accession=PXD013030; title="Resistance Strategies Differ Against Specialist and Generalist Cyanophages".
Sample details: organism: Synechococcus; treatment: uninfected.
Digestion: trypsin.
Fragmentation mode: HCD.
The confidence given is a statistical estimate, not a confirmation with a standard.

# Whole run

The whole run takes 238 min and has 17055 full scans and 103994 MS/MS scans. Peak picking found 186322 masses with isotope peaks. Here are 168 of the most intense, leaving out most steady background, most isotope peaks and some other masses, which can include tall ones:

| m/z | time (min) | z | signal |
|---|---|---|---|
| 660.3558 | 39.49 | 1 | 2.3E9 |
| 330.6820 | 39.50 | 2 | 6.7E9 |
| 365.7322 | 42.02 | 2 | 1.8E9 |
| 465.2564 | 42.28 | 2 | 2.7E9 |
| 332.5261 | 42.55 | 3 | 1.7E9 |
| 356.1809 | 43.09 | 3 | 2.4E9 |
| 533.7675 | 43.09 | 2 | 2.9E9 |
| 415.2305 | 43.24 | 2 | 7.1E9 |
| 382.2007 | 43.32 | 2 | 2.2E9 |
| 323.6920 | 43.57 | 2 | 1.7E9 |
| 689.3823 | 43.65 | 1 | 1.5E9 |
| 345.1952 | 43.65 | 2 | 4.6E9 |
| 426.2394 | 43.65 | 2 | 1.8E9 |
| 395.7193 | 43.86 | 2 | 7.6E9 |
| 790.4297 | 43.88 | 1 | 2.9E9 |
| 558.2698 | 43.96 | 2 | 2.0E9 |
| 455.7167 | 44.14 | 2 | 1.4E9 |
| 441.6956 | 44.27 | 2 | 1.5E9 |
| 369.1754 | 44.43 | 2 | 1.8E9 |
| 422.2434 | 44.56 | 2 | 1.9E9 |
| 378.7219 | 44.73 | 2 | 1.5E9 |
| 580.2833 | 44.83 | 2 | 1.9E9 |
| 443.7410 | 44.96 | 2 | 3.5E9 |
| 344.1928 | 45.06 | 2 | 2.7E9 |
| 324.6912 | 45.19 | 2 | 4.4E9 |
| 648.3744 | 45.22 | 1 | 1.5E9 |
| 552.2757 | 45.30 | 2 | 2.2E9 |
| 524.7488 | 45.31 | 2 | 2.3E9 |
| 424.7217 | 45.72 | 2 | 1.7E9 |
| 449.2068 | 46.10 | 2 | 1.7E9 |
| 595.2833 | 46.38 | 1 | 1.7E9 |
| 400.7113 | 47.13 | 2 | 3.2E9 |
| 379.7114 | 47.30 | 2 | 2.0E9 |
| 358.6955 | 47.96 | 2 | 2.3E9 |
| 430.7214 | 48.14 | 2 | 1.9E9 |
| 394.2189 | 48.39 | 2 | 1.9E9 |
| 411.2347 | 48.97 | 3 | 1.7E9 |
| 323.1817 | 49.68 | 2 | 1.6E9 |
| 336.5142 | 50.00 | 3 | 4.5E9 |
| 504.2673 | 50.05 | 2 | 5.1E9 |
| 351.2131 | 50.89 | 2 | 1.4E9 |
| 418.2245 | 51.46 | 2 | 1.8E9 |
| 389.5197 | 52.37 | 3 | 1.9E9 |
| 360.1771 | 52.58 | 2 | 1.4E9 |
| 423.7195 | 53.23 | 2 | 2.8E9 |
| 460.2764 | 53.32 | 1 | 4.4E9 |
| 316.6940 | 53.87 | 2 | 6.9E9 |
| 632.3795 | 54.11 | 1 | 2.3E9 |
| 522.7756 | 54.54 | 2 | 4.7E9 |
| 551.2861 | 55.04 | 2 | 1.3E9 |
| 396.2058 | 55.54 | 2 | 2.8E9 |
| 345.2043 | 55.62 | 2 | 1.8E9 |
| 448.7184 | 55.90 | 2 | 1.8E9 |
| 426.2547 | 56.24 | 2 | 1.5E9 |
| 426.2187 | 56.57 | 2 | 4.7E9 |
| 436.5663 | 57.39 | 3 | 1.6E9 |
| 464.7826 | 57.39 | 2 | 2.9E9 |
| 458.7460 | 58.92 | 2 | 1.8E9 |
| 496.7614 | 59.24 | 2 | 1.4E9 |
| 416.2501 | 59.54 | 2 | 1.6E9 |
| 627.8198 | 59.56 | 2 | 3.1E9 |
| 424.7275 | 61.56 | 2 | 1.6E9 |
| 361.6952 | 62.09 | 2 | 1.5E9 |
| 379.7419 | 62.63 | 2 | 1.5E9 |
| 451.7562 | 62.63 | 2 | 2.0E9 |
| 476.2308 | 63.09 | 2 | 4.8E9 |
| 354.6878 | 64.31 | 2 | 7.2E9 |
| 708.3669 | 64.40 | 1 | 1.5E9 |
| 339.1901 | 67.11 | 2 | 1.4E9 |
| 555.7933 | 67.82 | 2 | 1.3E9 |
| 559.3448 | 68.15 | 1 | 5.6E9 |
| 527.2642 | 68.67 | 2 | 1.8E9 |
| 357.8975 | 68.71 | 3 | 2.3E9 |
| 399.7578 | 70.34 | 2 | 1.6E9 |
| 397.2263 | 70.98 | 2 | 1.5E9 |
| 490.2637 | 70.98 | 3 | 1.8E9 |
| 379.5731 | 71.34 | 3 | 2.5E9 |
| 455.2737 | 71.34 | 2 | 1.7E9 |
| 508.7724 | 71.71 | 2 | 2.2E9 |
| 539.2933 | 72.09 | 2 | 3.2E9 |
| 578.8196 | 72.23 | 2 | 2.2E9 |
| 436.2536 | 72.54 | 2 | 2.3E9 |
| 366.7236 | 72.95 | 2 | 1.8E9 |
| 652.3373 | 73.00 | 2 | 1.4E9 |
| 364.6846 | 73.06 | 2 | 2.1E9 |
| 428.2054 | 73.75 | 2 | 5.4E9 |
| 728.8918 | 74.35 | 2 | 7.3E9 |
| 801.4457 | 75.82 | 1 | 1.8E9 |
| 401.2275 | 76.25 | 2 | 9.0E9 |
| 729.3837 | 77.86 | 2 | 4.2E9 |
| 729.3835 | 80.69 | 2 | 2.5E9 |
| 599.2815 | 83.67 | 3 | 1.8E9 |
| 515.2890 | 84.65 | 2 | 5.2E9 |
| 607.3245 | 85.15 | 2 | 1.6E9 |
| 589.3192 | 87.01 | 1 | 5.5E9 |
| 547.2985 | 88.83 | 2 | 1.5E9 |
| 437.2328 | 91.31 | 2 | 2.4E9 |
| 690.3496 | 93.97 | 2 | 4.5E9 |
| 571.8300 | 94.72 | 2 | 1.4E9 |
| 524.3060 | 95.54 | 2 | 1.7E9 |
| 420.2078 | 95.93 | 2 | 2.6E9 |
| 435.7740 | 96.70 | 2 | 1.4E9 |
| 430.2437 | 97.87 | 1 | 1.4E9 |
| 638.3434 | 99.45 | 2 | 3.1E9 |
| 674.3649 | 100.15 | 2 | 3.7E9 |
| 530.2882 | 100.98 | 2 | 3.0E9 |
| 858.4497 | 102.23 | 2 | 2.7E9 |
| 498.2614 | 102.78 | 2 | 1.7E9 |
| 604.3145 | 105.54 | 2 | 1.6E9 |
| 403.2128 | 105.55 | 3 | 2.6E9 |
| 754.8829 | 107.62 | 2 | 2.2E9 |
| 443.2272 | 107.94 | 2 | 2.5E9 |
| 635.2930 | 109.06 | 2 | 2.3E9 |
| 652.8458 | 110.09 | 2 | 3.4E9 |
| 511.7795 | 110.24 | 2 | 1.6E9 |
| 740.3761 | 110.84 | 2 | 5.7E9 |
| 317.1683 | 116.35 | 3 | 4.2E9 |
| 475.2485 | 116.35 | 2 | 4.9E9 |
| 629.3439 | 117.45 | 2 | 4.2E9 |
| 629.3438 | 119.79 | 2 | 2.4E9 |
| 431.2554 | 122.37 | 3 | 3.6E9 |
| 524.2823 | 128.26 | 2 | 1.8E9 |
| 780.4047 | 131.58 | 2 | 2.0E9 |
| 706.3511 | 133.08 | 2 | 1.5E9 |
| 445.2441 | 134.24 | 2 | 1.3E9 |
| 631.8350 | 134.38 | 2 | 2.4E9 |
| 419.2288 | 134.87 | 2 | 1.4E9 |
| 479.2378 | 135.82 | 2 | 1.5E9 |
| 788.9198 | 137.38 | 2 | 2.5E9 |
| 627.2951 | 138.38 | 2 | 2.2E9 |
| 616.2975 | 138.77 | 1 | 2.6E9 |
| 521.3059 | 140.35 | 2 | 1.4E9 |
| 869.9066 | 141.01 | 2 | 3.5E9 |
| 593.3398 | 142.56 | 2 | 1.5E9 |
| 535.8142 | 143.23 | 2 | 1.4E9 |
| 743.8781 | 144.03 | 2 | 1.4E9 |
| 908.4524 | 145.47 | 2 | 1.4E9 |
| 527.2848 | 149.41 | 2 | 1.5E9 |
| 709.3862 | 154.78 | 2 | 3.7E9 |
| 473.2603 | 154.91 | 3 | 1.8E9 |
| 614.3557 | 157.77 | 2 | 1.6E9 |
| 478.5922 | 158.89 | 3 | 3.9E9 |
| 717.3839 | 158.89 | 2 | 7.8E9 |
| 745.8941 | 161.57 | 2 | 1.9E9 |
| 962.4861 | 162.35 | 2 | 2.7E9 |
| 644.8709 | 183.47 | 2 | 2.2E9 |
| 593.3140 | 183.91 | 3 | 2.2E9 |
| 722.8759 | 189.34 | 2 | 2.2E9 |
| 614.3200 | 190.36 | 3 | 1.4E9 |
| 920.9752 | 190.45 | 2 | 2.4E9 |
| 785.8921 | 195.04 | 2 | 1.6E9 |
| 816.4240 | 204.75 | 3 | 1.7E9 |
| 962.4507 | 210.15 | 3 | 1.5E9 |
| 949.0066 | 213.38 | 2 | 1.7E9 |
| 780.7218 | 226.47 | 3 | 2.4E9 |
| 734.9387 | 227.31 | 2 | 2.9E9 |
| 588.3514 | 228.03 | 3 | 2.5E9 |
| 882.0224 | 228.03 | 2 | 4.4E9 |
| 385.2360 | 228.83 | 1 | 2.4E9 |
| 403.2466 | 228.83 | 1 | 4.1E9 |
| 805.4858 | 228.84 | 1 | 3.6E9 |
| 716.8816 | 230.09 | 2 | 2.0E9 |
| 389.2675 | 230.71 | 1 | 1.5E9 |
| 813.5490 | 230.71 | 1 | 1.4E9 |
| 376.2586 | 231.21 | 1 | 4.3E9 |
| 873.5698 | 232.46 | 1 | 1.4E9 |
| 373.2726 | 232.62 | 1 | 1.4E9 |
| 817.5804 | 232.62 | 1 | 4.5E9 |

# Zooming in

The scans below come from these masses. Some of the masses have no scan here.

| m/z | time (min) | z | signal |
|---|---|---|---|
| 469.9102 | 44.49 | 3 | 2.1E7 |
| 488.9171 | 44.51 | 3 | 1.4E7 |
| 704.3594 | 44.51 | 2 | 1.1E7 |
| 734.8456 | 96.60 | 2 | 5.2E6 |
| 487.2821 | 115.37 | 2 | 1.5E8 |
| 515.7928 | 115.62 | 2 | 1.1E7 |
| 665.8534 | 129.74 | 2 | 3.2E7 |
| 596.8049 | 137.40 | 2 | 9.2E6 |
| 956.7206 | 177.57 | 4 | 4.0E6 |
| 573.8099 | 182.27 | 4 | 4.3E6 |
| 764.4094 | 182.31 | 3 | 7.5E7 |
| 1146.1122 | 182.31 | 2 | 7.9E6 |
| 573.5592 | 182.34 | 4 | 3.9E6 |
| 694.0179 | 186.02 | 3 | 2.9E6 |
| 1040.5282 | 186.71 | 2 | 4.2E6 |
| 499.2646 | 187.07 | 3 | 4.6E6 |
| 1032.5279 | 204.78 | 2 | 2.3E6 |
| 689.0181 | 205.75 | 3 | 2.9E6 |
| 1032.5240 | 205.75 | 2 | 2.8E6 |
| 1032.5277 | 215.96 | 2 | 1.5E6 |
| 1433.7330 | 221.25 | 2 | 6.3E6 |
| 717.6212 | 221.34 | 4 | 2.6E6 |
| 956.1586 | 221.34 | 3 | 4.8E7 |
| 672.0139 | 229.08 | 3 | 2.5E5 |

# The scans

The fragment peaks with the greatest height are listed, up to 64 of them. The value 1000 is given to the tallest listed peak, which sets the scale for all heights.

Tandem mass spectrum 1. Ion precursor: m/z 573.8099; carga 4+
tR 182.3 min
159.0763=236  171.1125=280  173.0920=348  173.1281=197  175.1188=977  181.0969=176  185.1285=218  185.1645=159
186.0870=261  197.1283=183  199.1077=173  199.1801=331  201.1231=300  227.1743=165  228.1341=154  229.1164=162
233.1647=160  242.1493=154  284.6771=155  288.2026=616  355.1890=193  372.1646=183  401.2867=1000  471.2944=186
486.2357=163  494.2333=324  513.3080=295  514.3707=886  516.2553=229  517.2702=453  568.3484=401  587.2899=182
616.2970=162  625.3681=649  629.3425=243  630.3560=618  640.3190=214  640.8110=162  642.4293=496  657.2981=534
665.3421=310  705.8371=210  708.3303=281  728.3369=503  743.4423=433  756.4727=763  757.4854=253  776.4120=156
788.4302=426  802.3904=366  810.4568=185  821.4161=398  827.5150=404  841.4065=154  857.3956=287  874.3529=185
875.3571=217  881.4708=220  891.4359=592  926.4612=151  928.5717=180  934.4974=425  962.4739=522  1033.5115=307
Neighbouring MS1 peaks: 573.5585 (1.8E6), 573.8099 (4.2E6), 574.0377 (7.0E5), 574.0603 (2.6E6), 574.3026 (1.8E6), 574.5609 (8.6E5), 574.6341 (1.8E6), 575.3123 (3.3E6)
Assignment: EAPVHLFDAATGGPTANQLILR via the M+1 peak - good
Peak labels:
mz,ion
175.1188,y1
288.2026,y2
401.2867,y3
514.3707,y4
642.4293,y5
756.4727,y6
827.5150,y7
513.3080,y9 2+
516.2553,b5-H2O
629.3425,b6-H2O
776.4120,b7-H2O
891.4359,b8-H2O
962.4739,b9-H2O
1033.5115,b10-H2O
173.0920,a2

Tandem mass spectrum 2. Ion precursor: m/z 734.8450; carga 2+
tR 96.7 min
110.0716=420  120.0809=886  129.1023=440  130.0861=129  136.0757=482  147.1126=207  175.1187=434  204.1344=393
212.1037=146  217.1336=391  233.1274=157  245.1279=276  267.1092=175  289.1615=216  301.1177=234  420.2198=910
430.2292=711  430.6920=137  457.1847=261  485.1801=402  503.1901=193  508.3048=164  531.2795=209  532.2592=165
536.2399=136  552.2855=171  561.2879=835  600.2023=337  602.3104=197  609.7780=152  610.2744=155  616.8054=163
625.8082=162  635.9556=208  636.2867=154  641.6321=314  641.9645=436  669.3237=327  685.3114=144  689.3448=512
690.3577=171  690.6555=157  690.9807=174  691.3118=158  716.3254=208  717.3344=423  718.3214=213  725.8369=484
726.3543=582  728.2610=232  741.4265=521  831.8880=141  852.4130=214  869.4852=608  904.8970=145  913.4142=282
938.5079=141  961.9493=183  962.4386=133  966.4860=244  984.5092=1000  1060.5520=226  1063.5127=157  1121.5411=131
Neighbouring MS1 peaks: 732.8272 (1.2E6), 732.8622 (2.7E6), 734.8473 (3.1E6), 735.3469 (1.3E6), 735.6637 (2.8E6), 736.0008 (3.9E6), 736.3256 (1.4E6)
Assignment: MSEHN[+0.9840]GAPEILGGR - firm
Peak labels:
mz,ion
175.1187,y1
289.1615,y3
741.4265,y7
869.4852,y9
984.5092,y10
561.2879,y11 2+
625.8082,y12 2+
669.3237,y13 2+
485.1801,b4
600.2023,b5
728.2610,b7
552.2855,y11-H2O 2+
616.8054,y12-H2O 2+
610.2744,b12-H2O 2+
457.1847,a4
725.8369,p-H2O 2+
110.0716,Imm-H

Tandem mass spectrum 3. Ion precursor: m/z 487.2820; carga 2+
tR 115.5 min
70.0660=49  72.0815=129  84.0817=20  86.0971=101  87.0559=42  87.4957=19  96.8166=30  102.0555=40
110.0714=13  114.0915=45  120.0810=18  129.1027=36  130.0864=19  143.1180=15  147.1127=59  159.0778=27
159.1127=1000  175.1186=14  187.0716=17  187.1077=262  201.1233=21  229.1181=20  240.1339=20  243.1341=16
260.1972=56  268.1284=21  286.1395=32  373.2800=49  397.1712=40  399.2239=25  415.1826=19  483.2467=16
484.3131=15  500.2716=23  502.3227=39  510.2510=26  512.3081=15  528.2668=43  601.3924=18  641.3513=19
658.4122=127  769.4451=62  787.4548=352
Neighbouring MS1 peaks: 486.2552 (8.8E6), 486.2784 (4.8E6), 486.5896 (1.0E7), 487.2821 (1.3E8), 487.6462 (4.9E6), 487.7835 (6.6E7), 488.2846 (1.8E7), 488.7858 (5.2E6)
Assignment: SVEGVELLK - firm
Peak labels:
mz,ion
147.1127,y1
260.1972,y2
373.2800,y3
502.3227,y4
601.3924,y5
658.4122,y6
787.4548,y7
187.1077,b2
129.1027,y1-H2O
130.0864,y1-NH3
484.3131,y4-H2O
769.4451,y7-H2O
159.1127,a2
159.0778,int. EG-CO
187.0716,int. EG
201.1233,int. VE-CO
229.1181,int. VE
243.1341,int. EL
268.1284,int. VEG-H2O
286.1395,int. VEG
399.2239,int. GVEL
415.1826,int. EGVE
72.0815,Imm-V
84.0817,Imm-K-NH3
86.0971,Imm-L/I
102.0555,Imm-E

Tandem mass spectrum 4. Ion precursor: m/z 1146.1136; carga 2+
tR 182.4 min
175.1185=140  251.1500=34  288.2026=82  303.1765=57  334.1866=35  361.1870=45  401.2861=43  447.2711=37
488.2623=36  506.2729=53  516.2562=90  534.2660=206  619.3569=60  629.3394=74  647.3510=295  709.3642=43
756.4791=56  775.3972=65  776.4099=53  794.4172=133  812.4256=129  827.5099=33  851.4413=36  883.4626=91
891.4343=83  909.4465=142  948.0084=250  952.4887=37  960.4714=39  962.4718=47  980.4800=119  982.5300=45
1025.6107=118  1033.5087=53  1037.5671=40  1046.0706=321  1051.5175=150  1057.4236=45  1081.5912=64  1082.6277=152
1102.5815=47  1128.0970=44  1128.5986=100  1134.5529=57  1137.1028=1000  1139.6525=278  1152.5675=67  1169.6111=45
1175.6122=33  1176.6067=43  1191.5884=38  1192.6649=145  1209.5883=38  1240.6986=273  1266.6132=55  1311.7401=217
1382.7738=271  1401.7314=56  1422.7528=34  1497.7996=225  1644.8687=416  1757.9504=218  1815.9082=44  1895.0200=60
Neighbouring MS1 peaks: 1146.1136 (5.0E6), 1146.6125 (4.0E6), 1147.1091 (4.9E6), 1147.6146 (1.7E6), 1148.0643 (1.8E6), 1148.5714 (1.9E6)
Assignment: EAPVHLFDAATGGPTANQLILR - firm
Peak labels:
mz,ion
175.1185,y1
288.2026,y2
401.2861,y3
756.4791,y6
827.5099,y7
1025.6107,y9
1082.6277,y10
1139.6525,y11
1240.6986,y12
1311.7401,y13
1382.7738,y14
1497.7996,y15
1644.8687,y16
1757.9504,y17
1895.0200,y18
948.0084,y18 2+
1046.0706,y20 2+
1081.5912,y21 2+
534.2660,b5
647.3510,b6
794.4172,b7
909.4465,b8
980.4800,b9
1051.5175,b10
1152.5675,b11
1209.5883,b12
1266.6132,b13
516.2562,b5-H2O
629.3394,b6-H2O
776.4099,b7-H2O
891.4343,b8-H2O
962.4718,b9-H2O
1033.5087,b10-H2O
1134.5529,b11-H2O
1191.5884,b12-H2O
506.2729,a5
619.3569,a6
952.4887,a9
1137.1028,p-H2O 2+
251.1500,int. HL
334.1866,int. PVH
447.2711,int. PVHL
709.3642,int. PVHLFD

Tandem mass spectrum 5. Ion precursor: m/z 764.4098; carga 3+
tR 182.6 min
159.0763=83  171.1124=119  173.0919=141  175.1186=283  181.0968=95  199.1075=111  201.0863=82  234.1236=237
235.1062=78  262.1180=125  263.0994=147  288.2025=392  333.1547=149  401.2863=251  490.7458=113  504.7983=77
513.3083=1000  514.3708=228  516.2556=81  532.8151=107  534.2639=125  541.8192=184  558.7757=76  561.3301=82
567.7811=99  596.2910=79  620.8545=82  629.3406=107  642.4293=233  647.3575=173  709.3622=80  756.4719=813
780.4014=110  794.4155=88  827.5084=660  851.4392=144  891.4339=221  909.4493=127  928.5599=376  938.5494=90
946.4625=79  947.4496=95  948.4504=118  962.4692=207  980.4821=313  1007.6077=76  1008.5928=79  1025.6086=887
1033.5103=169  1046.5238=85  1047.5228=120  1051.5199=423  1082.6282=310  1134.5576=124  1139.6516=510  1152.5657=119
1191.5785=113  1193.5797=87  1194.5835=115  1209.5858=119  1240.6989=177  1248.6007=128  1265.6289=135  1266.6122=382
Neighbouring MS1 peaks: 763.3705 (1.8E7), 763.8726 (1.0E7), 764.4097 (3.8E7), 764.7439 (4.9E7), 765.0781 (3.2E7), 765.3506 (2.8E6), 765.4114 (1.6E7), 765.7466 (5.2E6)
Same neutral mass as scan 4, in a different charge state and at about the same time. The peaks in common include scan 4's y2, y3, y6, y7, y9, y10, y11 and y12.
Assignment: EAPVHLFDAATGGPTANQLILR - firm
Peak labels:
mz,ion
175.1186,y1
288.2025,y2
401.2863,y3
514.3708,y4
642.4293,y5
756.4719,y6
827.5084,y7
928.5599,y8
1025.6086,y9
513.3083,y9 2+
1082.6282,y10
541.8192,y10 2+
1139.6516,y11
1240.6989,y12
620.8545,y12 2+
201.0863,b2
534.2639,b5
794.4155,b7
909.4493,b8
980.4821,b9
490.7458,b9 2+
1051.5199,b10
1152.5657,b11
1209.5858,b12
1266.6122,b13
1007.6077,y9-H2O
504.7983,y9-NH3 2+
532.8151,y10-H2O 2+
561.3301,y11-H2O 2+
516.2556,b5-H2O
629.3406,b6-H2O
891.4339,b8-H2O
962.4692,b9-H2O
1033.5103,b10-H2O
1134.5576,b11-H2O
567.7811,b11-H2O 2+
1191.5785,b12-H2O
596.2910,b12-H2O 2+
1248.6007,b13-H2O
173.0919,a2
159.0763,int. TG
171.1124,int. PT-CO
181.0968,int. PT-H2O
199.1075,int. PT
709.3622,int. PVHLFD

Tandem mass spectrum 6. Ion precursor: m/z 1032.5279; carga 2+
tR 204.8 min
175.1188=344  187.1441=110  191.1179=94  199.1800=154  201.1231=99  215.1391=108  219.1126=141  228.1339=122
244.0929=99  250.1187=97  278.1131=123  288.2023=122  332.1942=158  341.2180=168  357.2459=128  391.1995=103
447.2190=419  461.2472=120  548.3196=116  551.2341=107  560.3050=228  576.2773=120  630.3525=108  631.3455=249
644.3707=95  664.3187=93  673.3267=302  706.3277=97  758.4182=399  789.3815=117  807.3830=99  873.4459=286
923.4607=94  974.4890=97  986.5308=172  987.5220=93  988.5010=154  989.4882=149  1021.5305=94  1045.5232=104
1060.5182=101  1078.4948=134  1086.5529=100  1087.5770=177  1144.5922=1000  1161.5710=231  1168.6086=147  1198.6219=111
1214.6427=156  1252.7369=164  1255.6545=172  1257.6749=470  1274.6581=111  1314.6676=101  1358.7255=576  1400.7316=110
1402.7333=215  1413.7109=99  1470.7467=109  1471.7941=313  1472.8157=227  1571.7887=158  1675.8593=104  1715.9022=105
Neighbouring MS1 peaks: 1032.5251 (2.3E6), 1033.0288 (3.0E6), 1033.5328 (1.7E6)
Assignment: FAMN[+0.9840]GALTIGTLDGANVEIR - good
Peak labels:
mz,ion
175.1188,y1
288.2023,y2
630.3525,y5
758.4182,y7
873.4459,y8
986.5308,y9
1087.5770,y10
1144.5922,y11
1257.6749,y12
1358.7255,y13
1471.7941,y14
923.4607,y18 2+
219.1126,b2
706.3277,b7
807.3830,b8
1060.5182,b11-H2O
191.1179,a2
187.1441,int. LT-CO
215.1391,int. LT
244.0929,int. N[+0.9840]GA

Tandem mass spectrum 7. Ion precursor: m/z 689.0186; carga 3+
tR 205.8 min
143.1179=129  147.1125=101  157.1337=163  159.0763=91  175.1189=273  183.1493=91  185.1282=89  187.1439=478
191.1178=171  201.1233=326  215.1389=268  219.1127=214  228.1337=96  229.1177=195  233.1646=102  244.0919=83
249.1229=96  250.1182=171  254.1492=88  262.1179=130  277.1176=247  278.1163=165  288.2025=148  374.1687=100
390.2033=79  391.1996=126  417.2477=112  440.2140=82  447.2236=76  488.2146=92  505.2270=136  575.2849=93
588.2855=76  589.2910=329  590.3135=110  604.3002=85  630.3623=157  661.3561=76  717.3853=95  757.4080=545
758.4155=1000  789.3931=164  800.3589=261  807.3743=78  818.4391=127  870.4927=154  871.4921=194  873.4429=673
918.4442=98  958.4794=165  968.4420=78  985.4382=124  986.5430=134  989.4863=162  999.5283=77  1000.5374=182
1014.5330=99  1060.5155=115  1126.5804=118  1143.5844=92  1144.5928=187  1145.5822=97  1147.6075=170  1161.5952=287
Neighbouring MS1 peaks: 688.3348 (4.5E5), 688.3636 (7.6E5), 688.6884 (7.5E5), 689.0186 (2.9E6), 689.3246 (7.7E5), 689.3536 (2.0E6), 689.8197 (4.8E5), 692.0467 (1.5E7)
Assignment: FAMN[+0.9840]GALTIGTLDGANVEIR via the M+1 peak - good
Peak labels:
mz,ion
175.1189,y1
288.2025,y2
417.2477,y3
630.3623,y5
758.4155,y7
873.4429,y8
1144.5928,y11
219.1127,b2
807.3743,b8
1126.5804,y11-H2O
1060.5155,b11-H2O
191.1178,a2
244.0919,int. N[+0.9840]GA

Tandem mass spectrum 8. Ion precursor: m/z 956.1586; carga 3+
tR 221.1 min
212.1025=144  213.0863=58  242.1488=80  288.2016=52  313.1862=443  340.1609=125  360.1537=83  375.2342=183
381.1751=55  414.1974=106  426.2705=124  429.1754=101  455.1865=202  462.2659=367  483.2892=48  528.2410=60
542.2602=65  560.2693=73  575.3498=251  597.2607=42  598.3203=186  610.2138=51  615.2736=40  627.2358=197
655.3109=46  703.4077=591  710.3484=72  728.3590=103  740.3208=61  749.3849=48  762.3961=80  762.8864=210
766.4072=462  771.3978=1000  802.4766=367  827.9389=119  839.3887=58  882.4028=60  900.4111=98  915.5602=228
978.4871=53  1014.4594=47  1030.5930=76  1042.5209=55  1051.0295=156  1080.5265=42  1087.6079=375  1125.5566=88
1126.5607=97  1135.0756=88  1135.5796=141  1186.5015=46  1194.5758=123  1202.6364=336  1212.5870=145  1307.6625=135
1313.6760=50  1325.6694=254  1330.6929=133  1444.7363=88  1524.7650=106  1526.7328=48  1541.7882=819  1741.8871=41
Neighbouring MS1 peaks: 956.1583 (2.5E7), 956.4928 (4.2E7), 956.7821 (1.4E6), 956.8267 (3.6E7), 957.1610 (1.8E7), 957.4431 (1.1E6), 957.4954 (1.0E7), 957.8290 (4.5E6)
Assignment: ALQIGDPAPDFSLPNQDGDLVQLSSLR - firm
Peak labels:
mz,ion
288.2016,y2
375.2342,y3
462.2659,y4
575.3498,y5
703.4077,y6
802.4766,y7
915.5602,y8
1030.5930,y9
1087.6079,y10
1202.6364,y11
1330.6929,y12
1444.7363,y13
1541.7882,y14
771.3978,y14 2+
827.9389,y15 2+
1051.0295,y19 2+
1135.0756,y21 2+
313.1862,b3
426.2705,b4
483.2892,b5
598.3203,b6
766.4072,b8
978.4871,b10
1125.5566,b11
1212.5870,b12
1325.6694,b13
1313.6760,y12-NH3
1524.7650,y14-NH3
762.3961,y14-H2O 2+
762.8864,y14-NH3 2+
1042.5209,y19-NH3 2+
1126.5607,y21-NH3 2+
749.3849,b8-NH3
1194.5758,b12-H2O
1307.6625,b13-H2O
212.1025,int. PN
213.0863,int. DP
242.1488,int. LQ
340.1609,int. PNQ
360.1537,int. PDF
381.1751,int. DPAP
414.1974,int. QIGD
455.1865,int. PNQD
528.2410,int. PAPDF
560.2693,int. PDFSL
615.2736,int. PAPDFS
627.2358,int. PNQDGD
1135.5796,y21 2+ M+1

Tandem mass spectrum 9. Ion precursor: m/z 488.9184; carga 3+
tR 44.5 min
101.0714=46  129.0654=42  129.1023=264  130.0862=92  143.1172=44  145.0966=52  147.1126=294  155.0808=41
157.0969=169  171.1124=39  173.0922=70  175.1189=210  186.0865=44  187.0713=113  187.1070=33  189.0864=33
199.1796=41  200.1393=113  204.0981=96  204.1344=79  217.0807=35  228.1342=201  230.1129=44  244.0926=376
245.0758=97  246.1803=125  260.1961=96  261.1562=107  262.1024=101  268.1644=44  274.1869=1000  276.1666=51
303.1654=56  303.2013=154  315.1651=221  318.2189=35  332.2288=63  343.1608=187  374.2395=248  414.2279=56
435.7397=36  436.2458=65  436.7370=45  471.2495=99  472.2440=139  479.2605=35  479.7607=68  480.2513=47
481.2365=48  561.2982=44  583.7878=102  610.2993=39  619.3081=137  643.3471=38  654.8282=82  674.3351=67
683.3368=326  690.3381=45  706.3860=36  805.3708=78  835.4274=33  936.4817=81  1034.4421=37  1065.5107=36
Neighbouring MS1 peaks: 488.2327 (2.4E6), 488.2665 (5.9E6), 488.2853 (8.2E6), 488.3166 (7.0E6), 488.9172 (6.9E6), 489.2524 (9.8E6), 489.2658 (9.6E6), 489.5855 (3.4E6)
Assignment: VGAATETEMKDK[+57.0215]K - fair
Peak labels:
mz,ion
147.1126,y1
332.2288,y2
706.3860,y5
835.4274,y6
936.4817,y7
583.7878,y9 2+
619.3081,y10 2+
654.8282,y11 2+
683.3368,y12 2+
157.0969,b2
228.1342,b3
130.0862,y1-NH3
610.2993,y10-H2O 2+
674.3351,y12-H2O 2+
129.1023,a2
200.1393,a3

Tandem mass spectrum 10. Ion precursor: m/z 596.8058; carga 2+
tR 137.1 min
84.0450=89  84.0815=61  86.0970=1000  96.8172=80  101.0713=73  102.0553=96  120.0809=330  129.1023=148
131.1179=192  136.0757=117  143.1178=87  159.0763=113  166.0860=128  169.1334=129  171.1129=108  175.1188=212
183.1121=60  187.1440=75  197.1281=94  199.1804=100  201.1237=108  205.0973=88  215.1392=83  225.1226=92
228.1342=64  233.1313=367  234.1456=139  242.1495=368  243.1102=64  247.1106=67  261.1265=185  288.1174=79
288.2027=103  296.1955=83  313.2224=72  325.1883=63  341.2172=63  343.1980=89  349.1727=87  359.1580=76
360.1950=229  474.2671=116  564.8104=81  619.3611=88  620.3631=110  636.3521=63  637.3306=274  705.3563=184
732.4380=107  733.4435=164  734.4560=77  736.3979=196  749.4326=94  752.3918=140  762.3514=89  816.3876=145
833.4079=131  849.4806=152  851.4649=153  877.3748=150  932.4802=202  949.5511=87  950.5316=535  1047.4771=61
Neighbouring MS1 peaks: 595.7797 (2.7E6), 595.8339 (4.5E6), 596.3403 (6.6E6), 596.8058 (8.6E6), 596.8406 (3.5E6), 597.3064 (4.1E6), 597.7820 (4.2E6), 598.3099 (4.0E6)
Assignment: M[+15.9949]LVQGWLDSK - firm
Peak labels:
mz,ion
234.1456,y2
349.1727,y3
705.3563,y6
833.4079,y7
932.4802,y8
261.1265,b2
360.1950,b3
129.1023,y1-H2O
816.3876,y7-NH3
197.1281,b2-CH4SO
296.1955,b3-CH4SO
233.1313,a2
341.2172,int. LVQ
84.0450,Imm-Q-NH3
84.0815,Imm-K-NH3
86.0970,Imm-L/I
101.0713,Imm-Q

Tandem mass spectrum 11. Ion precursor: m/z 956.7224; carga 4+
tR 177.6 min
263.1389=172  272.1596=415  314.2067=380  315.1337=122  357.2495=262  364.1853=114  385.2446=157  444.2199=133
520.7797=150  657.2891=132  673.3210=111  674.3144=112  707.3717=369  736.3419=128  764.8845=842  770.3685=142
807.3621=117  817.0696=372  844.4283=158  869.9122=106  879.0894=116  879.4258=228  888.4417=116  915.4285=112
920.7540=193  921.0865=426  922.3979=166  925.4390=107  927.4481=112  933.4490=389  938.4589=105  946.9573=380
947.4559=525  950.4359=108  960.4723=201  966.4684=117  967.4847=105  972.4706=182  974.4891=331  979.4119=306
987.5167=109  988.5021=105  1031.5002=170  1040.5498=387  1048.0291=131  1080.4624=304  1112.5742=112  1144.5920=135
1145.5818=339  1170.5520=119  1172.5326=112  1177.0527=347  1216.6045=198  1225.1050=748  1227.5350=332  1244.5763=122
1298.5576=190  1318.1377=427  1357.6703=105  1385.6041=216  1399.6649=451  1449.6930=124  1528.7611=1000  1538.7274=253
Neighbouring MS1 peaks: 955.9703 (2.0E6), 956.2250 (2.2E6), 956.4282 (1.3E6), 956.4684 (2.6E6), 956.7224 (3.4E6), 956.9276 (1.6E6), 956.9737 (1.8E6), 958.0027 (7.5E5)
Assignment: TLVFSSTSTVYGEPEQFPLHEGMATAPVHPYAQTK via the M+3 peak - good
Peak labels:
mz,ion
707.3717,y6
844.4283,y7
1040.5498,y9
520.7797,y9 2+
974.4891,y18 2+
1048.0291,y19 2+
1225.1050,y22 2+
817.0696,y22 3+
1318.1377,y24 2+
879.0894,y24 3+
1399.6649,y25 2+
933.4490,y25 3+
966.4684,y26 3+
314.2067,b3
364.1853,int. TVY
879.4258,y24 3+ M+1

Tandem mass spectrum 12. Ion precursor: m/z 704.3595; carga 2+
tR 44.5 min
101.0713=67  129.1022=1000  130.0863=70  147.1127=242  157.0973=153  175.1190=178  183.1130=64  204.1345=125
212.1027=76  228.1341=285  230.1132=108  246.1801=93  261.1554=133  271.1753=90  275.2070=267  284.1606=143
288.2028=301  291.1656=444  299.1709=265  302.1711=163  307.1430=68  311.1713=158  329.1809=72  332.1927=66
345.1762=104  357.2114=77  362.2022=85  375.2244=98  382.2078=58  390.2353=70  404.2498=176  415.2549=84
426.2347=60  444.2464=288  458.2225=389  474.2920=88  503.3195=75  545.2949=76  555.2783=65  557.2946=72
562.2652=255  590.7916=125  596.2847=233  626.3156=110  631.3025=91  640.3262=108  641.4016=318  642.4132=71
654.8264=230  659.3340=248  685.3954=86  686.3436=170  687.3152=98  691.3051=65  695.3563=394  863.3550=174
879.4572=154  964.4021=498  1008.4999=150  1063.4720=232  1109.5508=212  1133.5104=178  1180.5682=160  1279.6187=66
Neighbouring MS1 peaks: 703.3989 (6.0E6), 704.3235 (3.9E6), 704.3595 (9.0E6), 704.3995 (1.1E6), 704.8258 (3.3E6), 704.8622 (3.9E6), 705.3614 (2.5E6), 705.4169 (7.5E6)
Assignment: VGAATETEMKDKK - firm
Peak labels:
mz,ion
147.1127,y1
275.2070,y2
390.2353,y3
879.4572,y7
1008.4999,y8
1109.5508,y9
555.2783,y9 2+
590.7916,y10 2+
626.3156,y11 2+
654.8264,y12 2+
157.0973,b2
228.1341,b3
299.1709,b4
1133.5104,b11
631.3025,b12 2+
130.0863,y1-NH3
382.2078,b5-H2O
129.1022,a2
271.1753,a4
695.3563,p-H2O 2+

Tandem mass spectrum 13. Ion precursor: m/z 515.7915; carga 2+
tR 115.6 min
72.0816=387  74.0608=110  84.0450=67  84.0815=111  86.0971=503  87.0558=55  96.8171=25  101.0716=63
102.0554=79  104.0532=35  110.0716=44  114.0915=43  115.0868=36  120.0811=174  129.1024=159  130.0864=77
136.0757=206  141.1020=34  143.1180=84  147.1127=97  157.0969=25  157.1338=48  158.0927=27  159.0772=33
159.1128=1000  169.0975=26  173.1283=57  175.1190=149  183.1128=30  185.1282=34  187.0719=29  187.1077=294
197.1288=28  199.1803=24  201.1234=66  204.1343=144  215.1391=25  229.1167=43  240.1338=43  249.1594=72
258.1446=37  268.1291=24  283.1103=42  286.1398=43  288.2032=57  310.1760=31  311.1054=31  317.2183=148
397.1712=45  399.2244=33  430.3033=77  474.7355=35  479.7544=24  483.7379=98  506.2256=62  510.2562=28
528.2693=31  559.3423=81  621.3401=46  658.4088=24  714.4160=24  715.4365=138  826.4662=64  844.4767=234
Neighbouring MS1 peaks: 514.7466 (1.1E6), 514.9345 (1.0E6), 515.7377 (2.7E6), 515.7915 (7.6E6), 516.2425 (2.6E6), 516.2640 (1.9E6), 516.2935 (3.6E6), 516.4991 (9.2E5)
Assignment: unidentified

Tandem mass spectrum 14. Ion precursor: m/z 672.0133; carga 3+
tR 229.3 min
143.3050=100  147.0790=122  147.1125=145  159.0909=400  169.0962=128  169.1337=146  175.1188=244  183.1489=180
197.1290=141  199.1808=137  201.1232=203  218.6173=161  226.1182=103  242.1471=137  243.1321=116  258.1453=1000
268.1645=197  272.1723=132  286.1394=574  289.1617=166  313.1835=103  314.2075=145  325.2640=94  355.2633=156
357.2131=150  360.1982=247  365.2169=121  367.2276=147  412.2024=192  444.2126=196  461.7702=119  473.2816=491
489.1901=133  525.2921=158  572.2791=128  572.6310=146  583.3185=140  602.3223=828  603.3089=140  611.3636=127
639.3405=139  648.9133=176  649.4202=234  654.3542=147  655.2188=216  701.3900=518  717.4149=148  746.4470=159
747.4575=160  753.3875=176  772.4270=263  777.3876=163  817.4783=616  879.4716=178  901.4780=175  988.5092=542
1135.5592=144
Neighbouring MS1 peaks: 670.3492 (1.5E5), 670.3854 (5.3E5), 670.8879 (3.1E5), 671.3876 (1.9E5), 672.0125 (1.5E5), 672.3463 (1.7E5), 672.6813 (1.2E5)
Assignment: [+57.0215]-DLGTPAPVAFSEAVELANR - tentative; alternatively D[+57.0215]LGTPAPVAFSEAVELANR - speculative
Too few site-determining ions to place the modification firmly.
Peak labels (top candidate):
mz,ion
175.1188,y1
289.1617,y2
360.1982,y3
473.2816,y4
602.3223,y5
701.3900,y6
772.4270,y7
901.4780,y8
988.5092,y9
1135.5592,y10
286.1394,b2
444.2126,b4
879.4716,b9
777.3876,y15-NH3 2+
258.1453,a2
169.0962,int. PA
169.1337,int. PV-CO
197.1290,int. PV
243.1321,int. EL
268.1645,int. APV
365.2169,int. PAPV

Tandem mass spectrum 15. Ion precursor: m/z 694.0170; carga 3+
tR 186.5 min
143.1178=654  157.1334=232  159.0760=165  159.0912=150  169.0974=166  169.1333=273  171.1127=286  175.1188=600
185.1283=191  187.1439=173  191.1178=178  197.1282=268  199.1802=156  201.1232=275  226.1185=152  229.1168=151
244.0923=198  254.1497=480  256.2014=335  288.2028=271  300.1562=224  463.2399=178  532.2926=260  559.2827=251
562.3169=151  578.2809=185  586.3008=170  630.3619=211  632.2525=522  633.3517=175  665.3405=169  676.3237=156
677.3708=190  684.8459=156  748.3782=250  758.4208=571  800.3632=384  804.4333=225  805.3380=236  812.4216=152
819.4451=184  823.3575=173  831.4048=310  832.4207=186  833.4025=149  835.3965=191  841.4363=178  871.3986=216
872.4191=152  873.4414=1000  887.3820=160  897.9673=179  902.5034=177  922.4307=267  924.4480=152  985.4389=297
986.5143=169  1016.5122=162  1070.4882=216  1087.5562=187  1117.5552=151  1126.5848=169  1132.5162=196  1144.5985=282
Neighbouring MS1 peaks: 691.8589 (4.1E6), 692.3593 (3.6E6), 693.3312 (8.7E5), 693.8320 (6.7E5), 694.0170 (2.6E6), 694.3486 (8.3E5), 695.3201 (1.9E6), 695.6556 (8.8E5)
Compared with scan 6, the neutral mass is about 15.99 Da heavier. The peaks in common include scan 6's y1, y2, y5, y7, y8, y9, y10 and y11. Shifted by that mass: that scan's b8 to 823.3575.
Assignment: FAM[+15.9949]N[+0.9840]GALTIGTLDGANVEIR - good
Peak labels:
mz,ion
175.1188,y1
288.2028,y2
630.3619,y5
758.4208,y7
873.4414,y8
986.5143,y9
1087.5562,y10
1144.5985,y11
823.3575,b8
1126.5848,y11-H2O
191.1178,a2
244.0923,int. N[+0.9840]GA

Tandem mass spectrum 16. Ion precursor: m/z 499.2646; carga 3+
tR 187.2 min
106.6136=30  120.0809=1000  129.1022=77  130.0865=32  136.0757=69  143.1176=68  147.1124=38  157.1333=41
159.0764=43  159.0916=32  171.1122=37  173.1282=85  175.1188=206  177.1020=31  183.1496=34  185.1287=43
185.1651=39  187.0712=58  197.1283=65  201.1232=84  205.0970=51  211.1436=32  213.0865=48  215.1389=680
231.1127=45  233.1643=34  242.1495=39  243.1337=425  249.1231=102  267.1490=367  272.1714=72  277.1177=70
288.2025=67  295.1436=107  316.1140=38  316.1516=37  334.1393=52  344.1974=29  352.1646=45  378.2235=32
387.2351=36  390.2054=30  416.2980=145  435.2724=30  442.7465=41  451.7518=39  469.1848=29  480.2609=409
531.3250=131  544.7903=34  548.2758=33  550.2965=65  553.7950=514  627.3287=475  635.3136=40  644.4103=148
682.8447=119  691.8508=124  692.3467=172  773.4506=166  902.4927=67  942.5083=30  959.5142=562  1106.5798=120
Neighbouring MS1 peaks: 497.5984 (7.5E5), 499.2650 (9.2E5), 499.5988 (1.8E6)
Assignment: LEFFGEELDKLR - firm
Peak labels:
mz,ion
175.1188,y1
288.2025,y2
416.2980,y3
531.3250,y4
644.4103,y5
773.4506,y6
902.4927,y7
451.7518,y7 2+
959.5142,y8
480.2609,y8 2+
1106.5798,y9
553.7950,y9 2+
627.3287,y10 2+
691.8508,y11 2+
243.1337,b2
390.2054,b3
378.2235,y6-H2O 2+
442.7465,y7-H2O 2+
544.7903,y9-H2O 2+
682.8447,y11-H2O 2+
215.1389,a2
159.0764,int. GE-CO
177.1020,int. FG-CO
187.0712,int. GE
205.0970,int. FG
249.1231,int. EF-CO
267.1490,int. FF-CO
277.1177,int. EF
295.1436,int. FF
316.1140,int. GEE
334.1393,int. FGE
352.1646,int. FFG
120.0809,Imm-F
692.3467,y11 2+ M+1

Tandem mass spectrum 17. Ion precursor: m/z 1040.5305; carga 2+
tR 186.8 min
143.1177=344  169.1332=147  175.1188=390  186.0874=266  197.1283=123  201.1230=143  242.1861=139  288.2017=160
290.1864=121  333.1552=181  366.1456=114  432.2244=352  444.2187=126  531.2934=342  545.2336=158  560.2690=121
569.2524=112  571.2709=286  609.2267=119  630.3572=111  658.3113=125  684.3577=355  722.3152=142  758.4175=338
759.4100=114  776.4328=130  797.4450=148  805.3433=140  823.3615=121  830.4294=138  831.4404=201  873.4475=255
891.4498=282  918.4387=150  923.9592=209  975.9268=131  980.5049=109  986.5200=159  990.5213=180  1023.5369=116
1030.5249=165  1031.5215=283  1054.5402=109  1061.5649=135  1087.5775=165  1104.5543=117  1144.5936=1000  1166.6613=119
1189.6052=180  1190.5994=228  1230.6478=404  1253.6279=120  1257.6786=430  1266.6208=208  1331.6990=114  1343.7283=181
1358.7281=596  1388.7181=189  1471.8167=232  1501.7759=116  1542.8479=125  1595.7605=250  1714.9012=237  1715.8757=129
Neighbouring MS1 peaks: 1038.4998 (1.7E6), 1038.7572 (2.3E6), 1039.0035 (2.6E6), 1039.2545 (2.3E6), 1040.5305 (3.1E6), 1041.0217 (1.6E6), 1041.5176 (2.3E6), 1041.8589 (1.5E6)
Same neutral mass as scan 15, in a different charge state and at about the same time. Recurring here: scan 15's y1, y2, y5, y7, y8, y9, y10 and y11.
Assignment: FAM[+15.9949]N[+0.9840]GALTIGTLDGANVEIR - good
Peak labels:
mz,ion
175.1188,y1
288.2017,y2
630.3572,y5
758.4175,y7
873.4475,y8
986.5200,y9
1087.5775,y10
1144.5936,y11
1257.6786,y12
1358.7281,y13
1471.8167,y14
1542.8479,y15
1714.9012,y17
366.1456,b3
609.2267,b6
722.3152,b7
823.3615,b8
684.3577,y6-NH3
545.2336,b6-CH4SO
805.3433,b8-H2O
918.4387,b9-H2O
1030.5249,b11-CH4SO
1189.6052,b12-H2O
1190.5994,b12-NH3
1031.5215,p-H2O 2+
186.0874,int. AN

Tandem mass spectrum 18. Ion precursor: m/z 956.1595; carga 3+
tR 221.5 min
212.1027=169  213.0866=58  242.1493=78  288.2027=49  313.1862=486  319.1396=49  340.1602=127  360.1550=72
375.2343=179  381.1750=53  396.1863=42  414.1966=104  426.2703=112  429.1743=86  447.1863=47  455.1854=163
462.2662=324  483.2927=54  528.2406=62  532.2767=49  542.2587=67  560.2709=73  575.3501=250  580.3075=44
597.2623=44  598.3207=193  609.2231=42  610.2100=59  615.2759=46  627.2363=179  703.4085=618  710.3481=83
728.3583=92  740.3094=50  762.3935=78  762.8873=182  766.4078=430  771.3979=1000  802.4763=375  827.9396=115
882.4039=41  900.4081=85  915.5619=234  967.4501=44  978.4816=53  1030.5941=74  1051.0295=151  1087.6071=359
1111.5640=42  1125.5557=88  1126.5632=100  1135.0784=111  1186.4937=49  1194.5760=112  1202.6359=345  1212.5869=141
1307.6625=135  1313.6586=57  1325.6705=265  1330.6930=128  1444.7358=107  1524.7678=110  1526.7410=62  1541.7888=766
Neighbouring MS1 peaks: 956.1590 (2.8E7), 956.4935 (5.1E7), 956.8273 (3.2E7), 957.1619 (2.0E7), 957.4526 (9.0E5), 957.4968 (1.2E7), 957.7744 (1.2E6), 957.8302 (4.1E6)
The same precursor as scan 8 and at about the same time. Recurring here: scan 8's y11, y12, y13, y14, y14 2+, y15 2+, y19 2+ and y21 2+.
Assignment: ALQIGDPAPDFSLPNQDGDLVQLSSLR - firm
Peak labels:
mz,ion
288.2027,y2
375.2343,y3
462.2662,y4
575.3501,y5
703.4085,y6
802.4763,y7
915.5619,y8
1030.5941,y9
1087.6071,y10
1202.6359,y11
1330.6930,y12
1444.7358,y13
1541.7888,y14
771.3979,y14 2+
827.9396,y15 2+
1051.0295,y19 2+
1135.0784,y21 2+
313.1862,b3
426.2703,b4
483.2927,b5
598.3207,b6
766.4078,b8
978.4816,b10
1125.5557,b11
1212.5869,b12
1325.6705,b13
1313.6586,y12-NH3
1524.7678,y14-NH3
762.3935,y14-H2O 2+
762.8873,y14-NH3 2+
1126.5632,y21-NH3 2+
580.3075,b6-H2O
1194.5760,b12-H2O
1307.6625,b13-H2O
212.1027,int. PN
213.0866,int. DP
242.1493,int. LQ
340.1602,int. PNQ
360.1550,int. PDF
381.1750,int. DPAP
414.1966,int. QIGD
447.1863,int. PDFS
455.1854,int. PNQD
528.2406,int. PAPDF
560.2709,int. PDFSL
615.2759,int. PAPDFS
627.2363,int. PNQDGD

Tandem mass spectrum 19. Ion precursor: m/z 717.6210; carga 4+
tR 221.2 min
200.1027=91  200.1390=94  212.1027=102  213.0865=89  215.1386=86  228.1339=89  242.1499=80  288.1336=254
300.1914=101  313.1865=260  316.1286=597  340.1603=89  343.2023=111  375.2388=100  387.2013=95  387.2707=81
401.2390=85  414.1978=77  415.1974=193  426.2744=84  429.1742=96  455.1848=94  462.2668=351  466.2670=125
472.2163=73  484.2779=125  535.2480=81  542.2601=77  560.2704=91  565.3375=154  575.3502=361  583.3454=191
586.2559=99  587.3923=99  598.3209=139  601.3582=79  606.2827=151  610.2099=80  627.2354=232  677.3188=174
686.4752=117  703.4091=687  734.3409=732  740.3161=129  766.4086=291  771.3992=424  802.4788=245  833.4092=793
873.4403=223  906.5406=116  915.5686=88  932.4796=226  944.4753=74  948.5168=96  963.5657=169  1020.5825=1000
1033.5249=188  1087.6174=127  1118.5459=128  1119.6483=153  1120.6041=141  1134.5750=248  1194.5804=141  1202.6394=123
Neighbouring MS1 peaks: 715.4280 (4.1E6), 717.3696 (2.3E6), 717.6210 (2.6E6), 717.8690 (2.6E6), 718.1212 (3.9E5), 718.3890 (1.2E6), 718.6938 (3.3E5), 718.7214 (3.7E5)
Assignment: ALQIGDPAPDFSLPNQDGDLVQLSSLR via the M+1 peak - firm
Peak labels:
mz,ion
375.2388,y3
462.2668,y4
575.3502,y5
703.4091,y6
802.4788,y7
915.5686,y8
1087.6174,y10
1202.6394,y11
771.3992,y14 2+
313.1865,b3
426.2744,b4
598.3209,b6
766.4086,b8
343.2023,y6-H2O 2+
466.2670,b5-NH3
1194.5804,b12-H2O
340.1603,int. PNQ
401.2390,int. LSSL
414.1978,int. QIGD
560.2704,int. PDFSL
627.2354,int. PNQDGD

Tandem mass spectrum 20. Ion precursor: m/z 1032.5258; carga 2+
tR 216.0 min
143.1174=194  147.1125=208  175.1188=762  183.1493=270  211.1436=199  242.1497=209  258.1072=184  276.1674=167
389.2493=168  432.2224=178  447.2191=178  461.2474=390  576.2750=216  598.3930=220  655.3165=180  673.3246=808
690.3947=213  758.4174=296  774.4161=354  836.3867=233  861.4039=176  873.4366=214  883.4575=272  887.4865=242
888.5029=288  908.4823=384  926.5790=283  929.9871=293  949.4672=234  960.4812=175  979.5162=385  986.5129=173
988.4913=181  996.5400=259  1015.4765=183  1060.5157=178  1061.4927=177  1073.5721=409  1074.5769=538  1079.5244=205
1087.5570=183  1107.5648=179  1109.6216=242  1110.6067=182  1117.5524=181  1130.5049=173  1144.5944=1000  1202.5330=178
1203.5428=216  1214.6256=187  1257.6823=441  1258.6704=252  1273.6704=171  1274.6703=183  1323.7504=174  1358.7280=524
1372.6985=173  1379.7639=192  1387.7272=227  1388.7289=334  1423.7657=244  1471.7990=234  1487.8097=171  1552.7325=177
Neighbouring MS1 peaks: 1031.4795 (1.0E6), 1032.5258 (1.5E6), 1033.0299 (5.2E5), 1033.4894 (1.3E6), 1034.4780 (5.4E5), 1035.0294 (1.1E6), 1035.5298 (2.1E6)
Same precursor as scan 6, but 11 min later. The peaks in common include that scan's y7, y8, y9, y10, y11, y12, y13 and y14.
Assignment: FAMN[+0.9840]GALTIGTLDGANVEIR - good
Peak labels:
mz,ion
175.1188,y1
758.4174,y7
873.4366,y8
986.5129,y9
1087.5570,y10
1144.5944,y11
1257.6823,y12
1358.7280,y13
1471.7990,y14
1060.5157,b11-H2O
1061.4927,b11-NH3
242.1497,int. GAL

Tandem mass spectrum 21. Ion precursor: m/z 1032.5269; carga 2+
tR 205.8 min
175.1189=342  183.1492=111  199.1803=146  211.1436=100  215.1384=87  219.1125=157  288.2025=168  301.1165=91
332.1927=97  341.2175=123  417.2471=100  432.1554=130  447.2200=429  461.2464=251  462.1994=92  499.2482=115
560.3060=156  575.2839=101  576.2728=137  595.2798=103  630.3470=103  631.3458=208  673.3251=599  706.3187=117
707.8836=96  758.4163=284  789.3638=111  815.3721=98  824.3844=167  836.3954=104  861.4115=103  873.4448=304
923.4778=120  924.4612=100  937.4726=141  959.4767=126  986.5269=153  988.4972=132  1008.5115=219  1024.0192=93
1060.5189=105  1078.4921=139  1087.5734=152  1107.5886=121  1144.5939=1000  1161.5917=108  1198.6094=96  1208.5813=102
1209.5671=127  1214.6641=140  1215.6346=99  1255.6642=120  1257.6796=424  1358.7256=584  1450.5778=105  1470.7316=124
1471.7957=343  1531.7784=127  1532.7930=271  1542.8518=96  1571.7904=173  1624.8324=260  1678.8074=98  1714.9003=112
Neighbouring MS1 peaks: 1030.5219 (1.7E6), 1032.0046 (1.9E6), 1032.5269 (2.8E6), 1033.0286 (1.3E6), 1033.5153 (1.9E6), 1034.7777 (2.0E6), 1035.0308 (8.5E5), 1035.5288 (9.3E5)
The same precursor as scan 6. The peaks in common include that scan's y8, y9, y10, y11, y12, y13, y14 and y18 2+.
Assignment: FAMN[+0.9840]GALTIGTLDGANVEIR - firm
Peak labels:
mz,ion
175.1189,y1
288.2025,y2
417.2471,y3
758.4163,y7
873.4448,y8
986.5269,y9
1087.5734,y10
1144.5939,y11
1257.6796,y12
1358.7256,y13
1471.7957,y14
1542.8518,y15
1714.9003,y17
923.4778,y18 2+
219.1125,b2
706.3187,b7
789.3638,b8-H2O
1060.5189,b11-H2O
1024.0192,p-NH3 2+
215.1384,int. LT

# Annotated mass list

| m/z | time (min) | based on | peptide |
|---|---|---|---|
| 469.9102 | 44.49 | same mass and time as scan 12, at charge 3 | VGAATETEMKDKK |
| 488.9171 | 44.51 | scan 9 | VGAATETEMKDK[+57.0215]K (uncertain) |
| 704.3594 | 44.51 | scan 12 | VGAATETEMKDKK |
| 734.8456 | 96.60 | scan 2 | MSEHN[+0.9840]GAPEILGGR |
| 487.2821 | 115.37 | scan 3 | SVEGVELLK |
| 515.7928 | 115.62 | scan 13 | unknown |
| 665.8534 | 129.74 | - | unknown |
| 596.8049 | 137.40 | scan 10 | M[+15.9949]LVQGWLDSK |
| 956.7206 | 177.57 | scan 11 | TLVFSSTSTVYGEPEQFPLHEGMATAPVHPYAQTK via the M+3 peak |
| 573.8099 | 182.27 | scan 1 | EAPVHLFDAATGGPTANQLILR via the M+1 peak |
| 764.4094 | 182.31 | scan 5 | EAPVHLFDAATGGPTANQLILR |
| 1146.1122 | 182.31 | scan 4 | EAPVHLFDAATGGPTANQLILR |
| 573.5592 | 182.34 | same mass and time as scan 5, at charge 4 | EAPVHLFDAATGGPTANQLILR |
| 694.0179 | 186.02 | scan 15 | FAM[+15.9949]N[+0.9840]GALTIGTLDGANVEIR |
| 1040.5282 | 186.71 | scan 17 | FAM[+15.9949]N[+0.9840]GALTIGTLDGANVEIR |
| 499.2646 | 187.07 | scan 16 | LEFFGEELDKLR |
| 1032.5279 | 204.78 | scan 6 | FAMN[+0.9840]GALTIGTLDGANVEIR |
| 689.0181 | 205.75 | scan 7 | FAMN[+0.9840]GALTIGTLDGANVEIR via the M+1 peak |
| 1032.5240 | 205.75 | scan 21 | FAMN[+0.9840]GALTIGTLDGANVEIR |
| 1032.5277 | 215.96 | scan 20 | FAMN[+0.9840]GALTIGTLDGANVEIR |
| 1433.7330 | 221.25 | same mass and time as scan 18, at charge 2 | ALQIGDPAPDFSLPNQDGDLVQLSSLR |
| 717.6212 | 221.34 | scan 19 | ALQIGDPAPDFSLPNQDGDLVQLSSLR via the M+1 peak |
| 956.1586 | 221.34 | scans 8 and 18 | ALQIGDPAPDFSLPNQDGDLVQLSSLR |
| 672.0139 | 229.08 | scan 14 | [+57.0215]-DLGTPAPVAFSEAVELANR (uncertain) |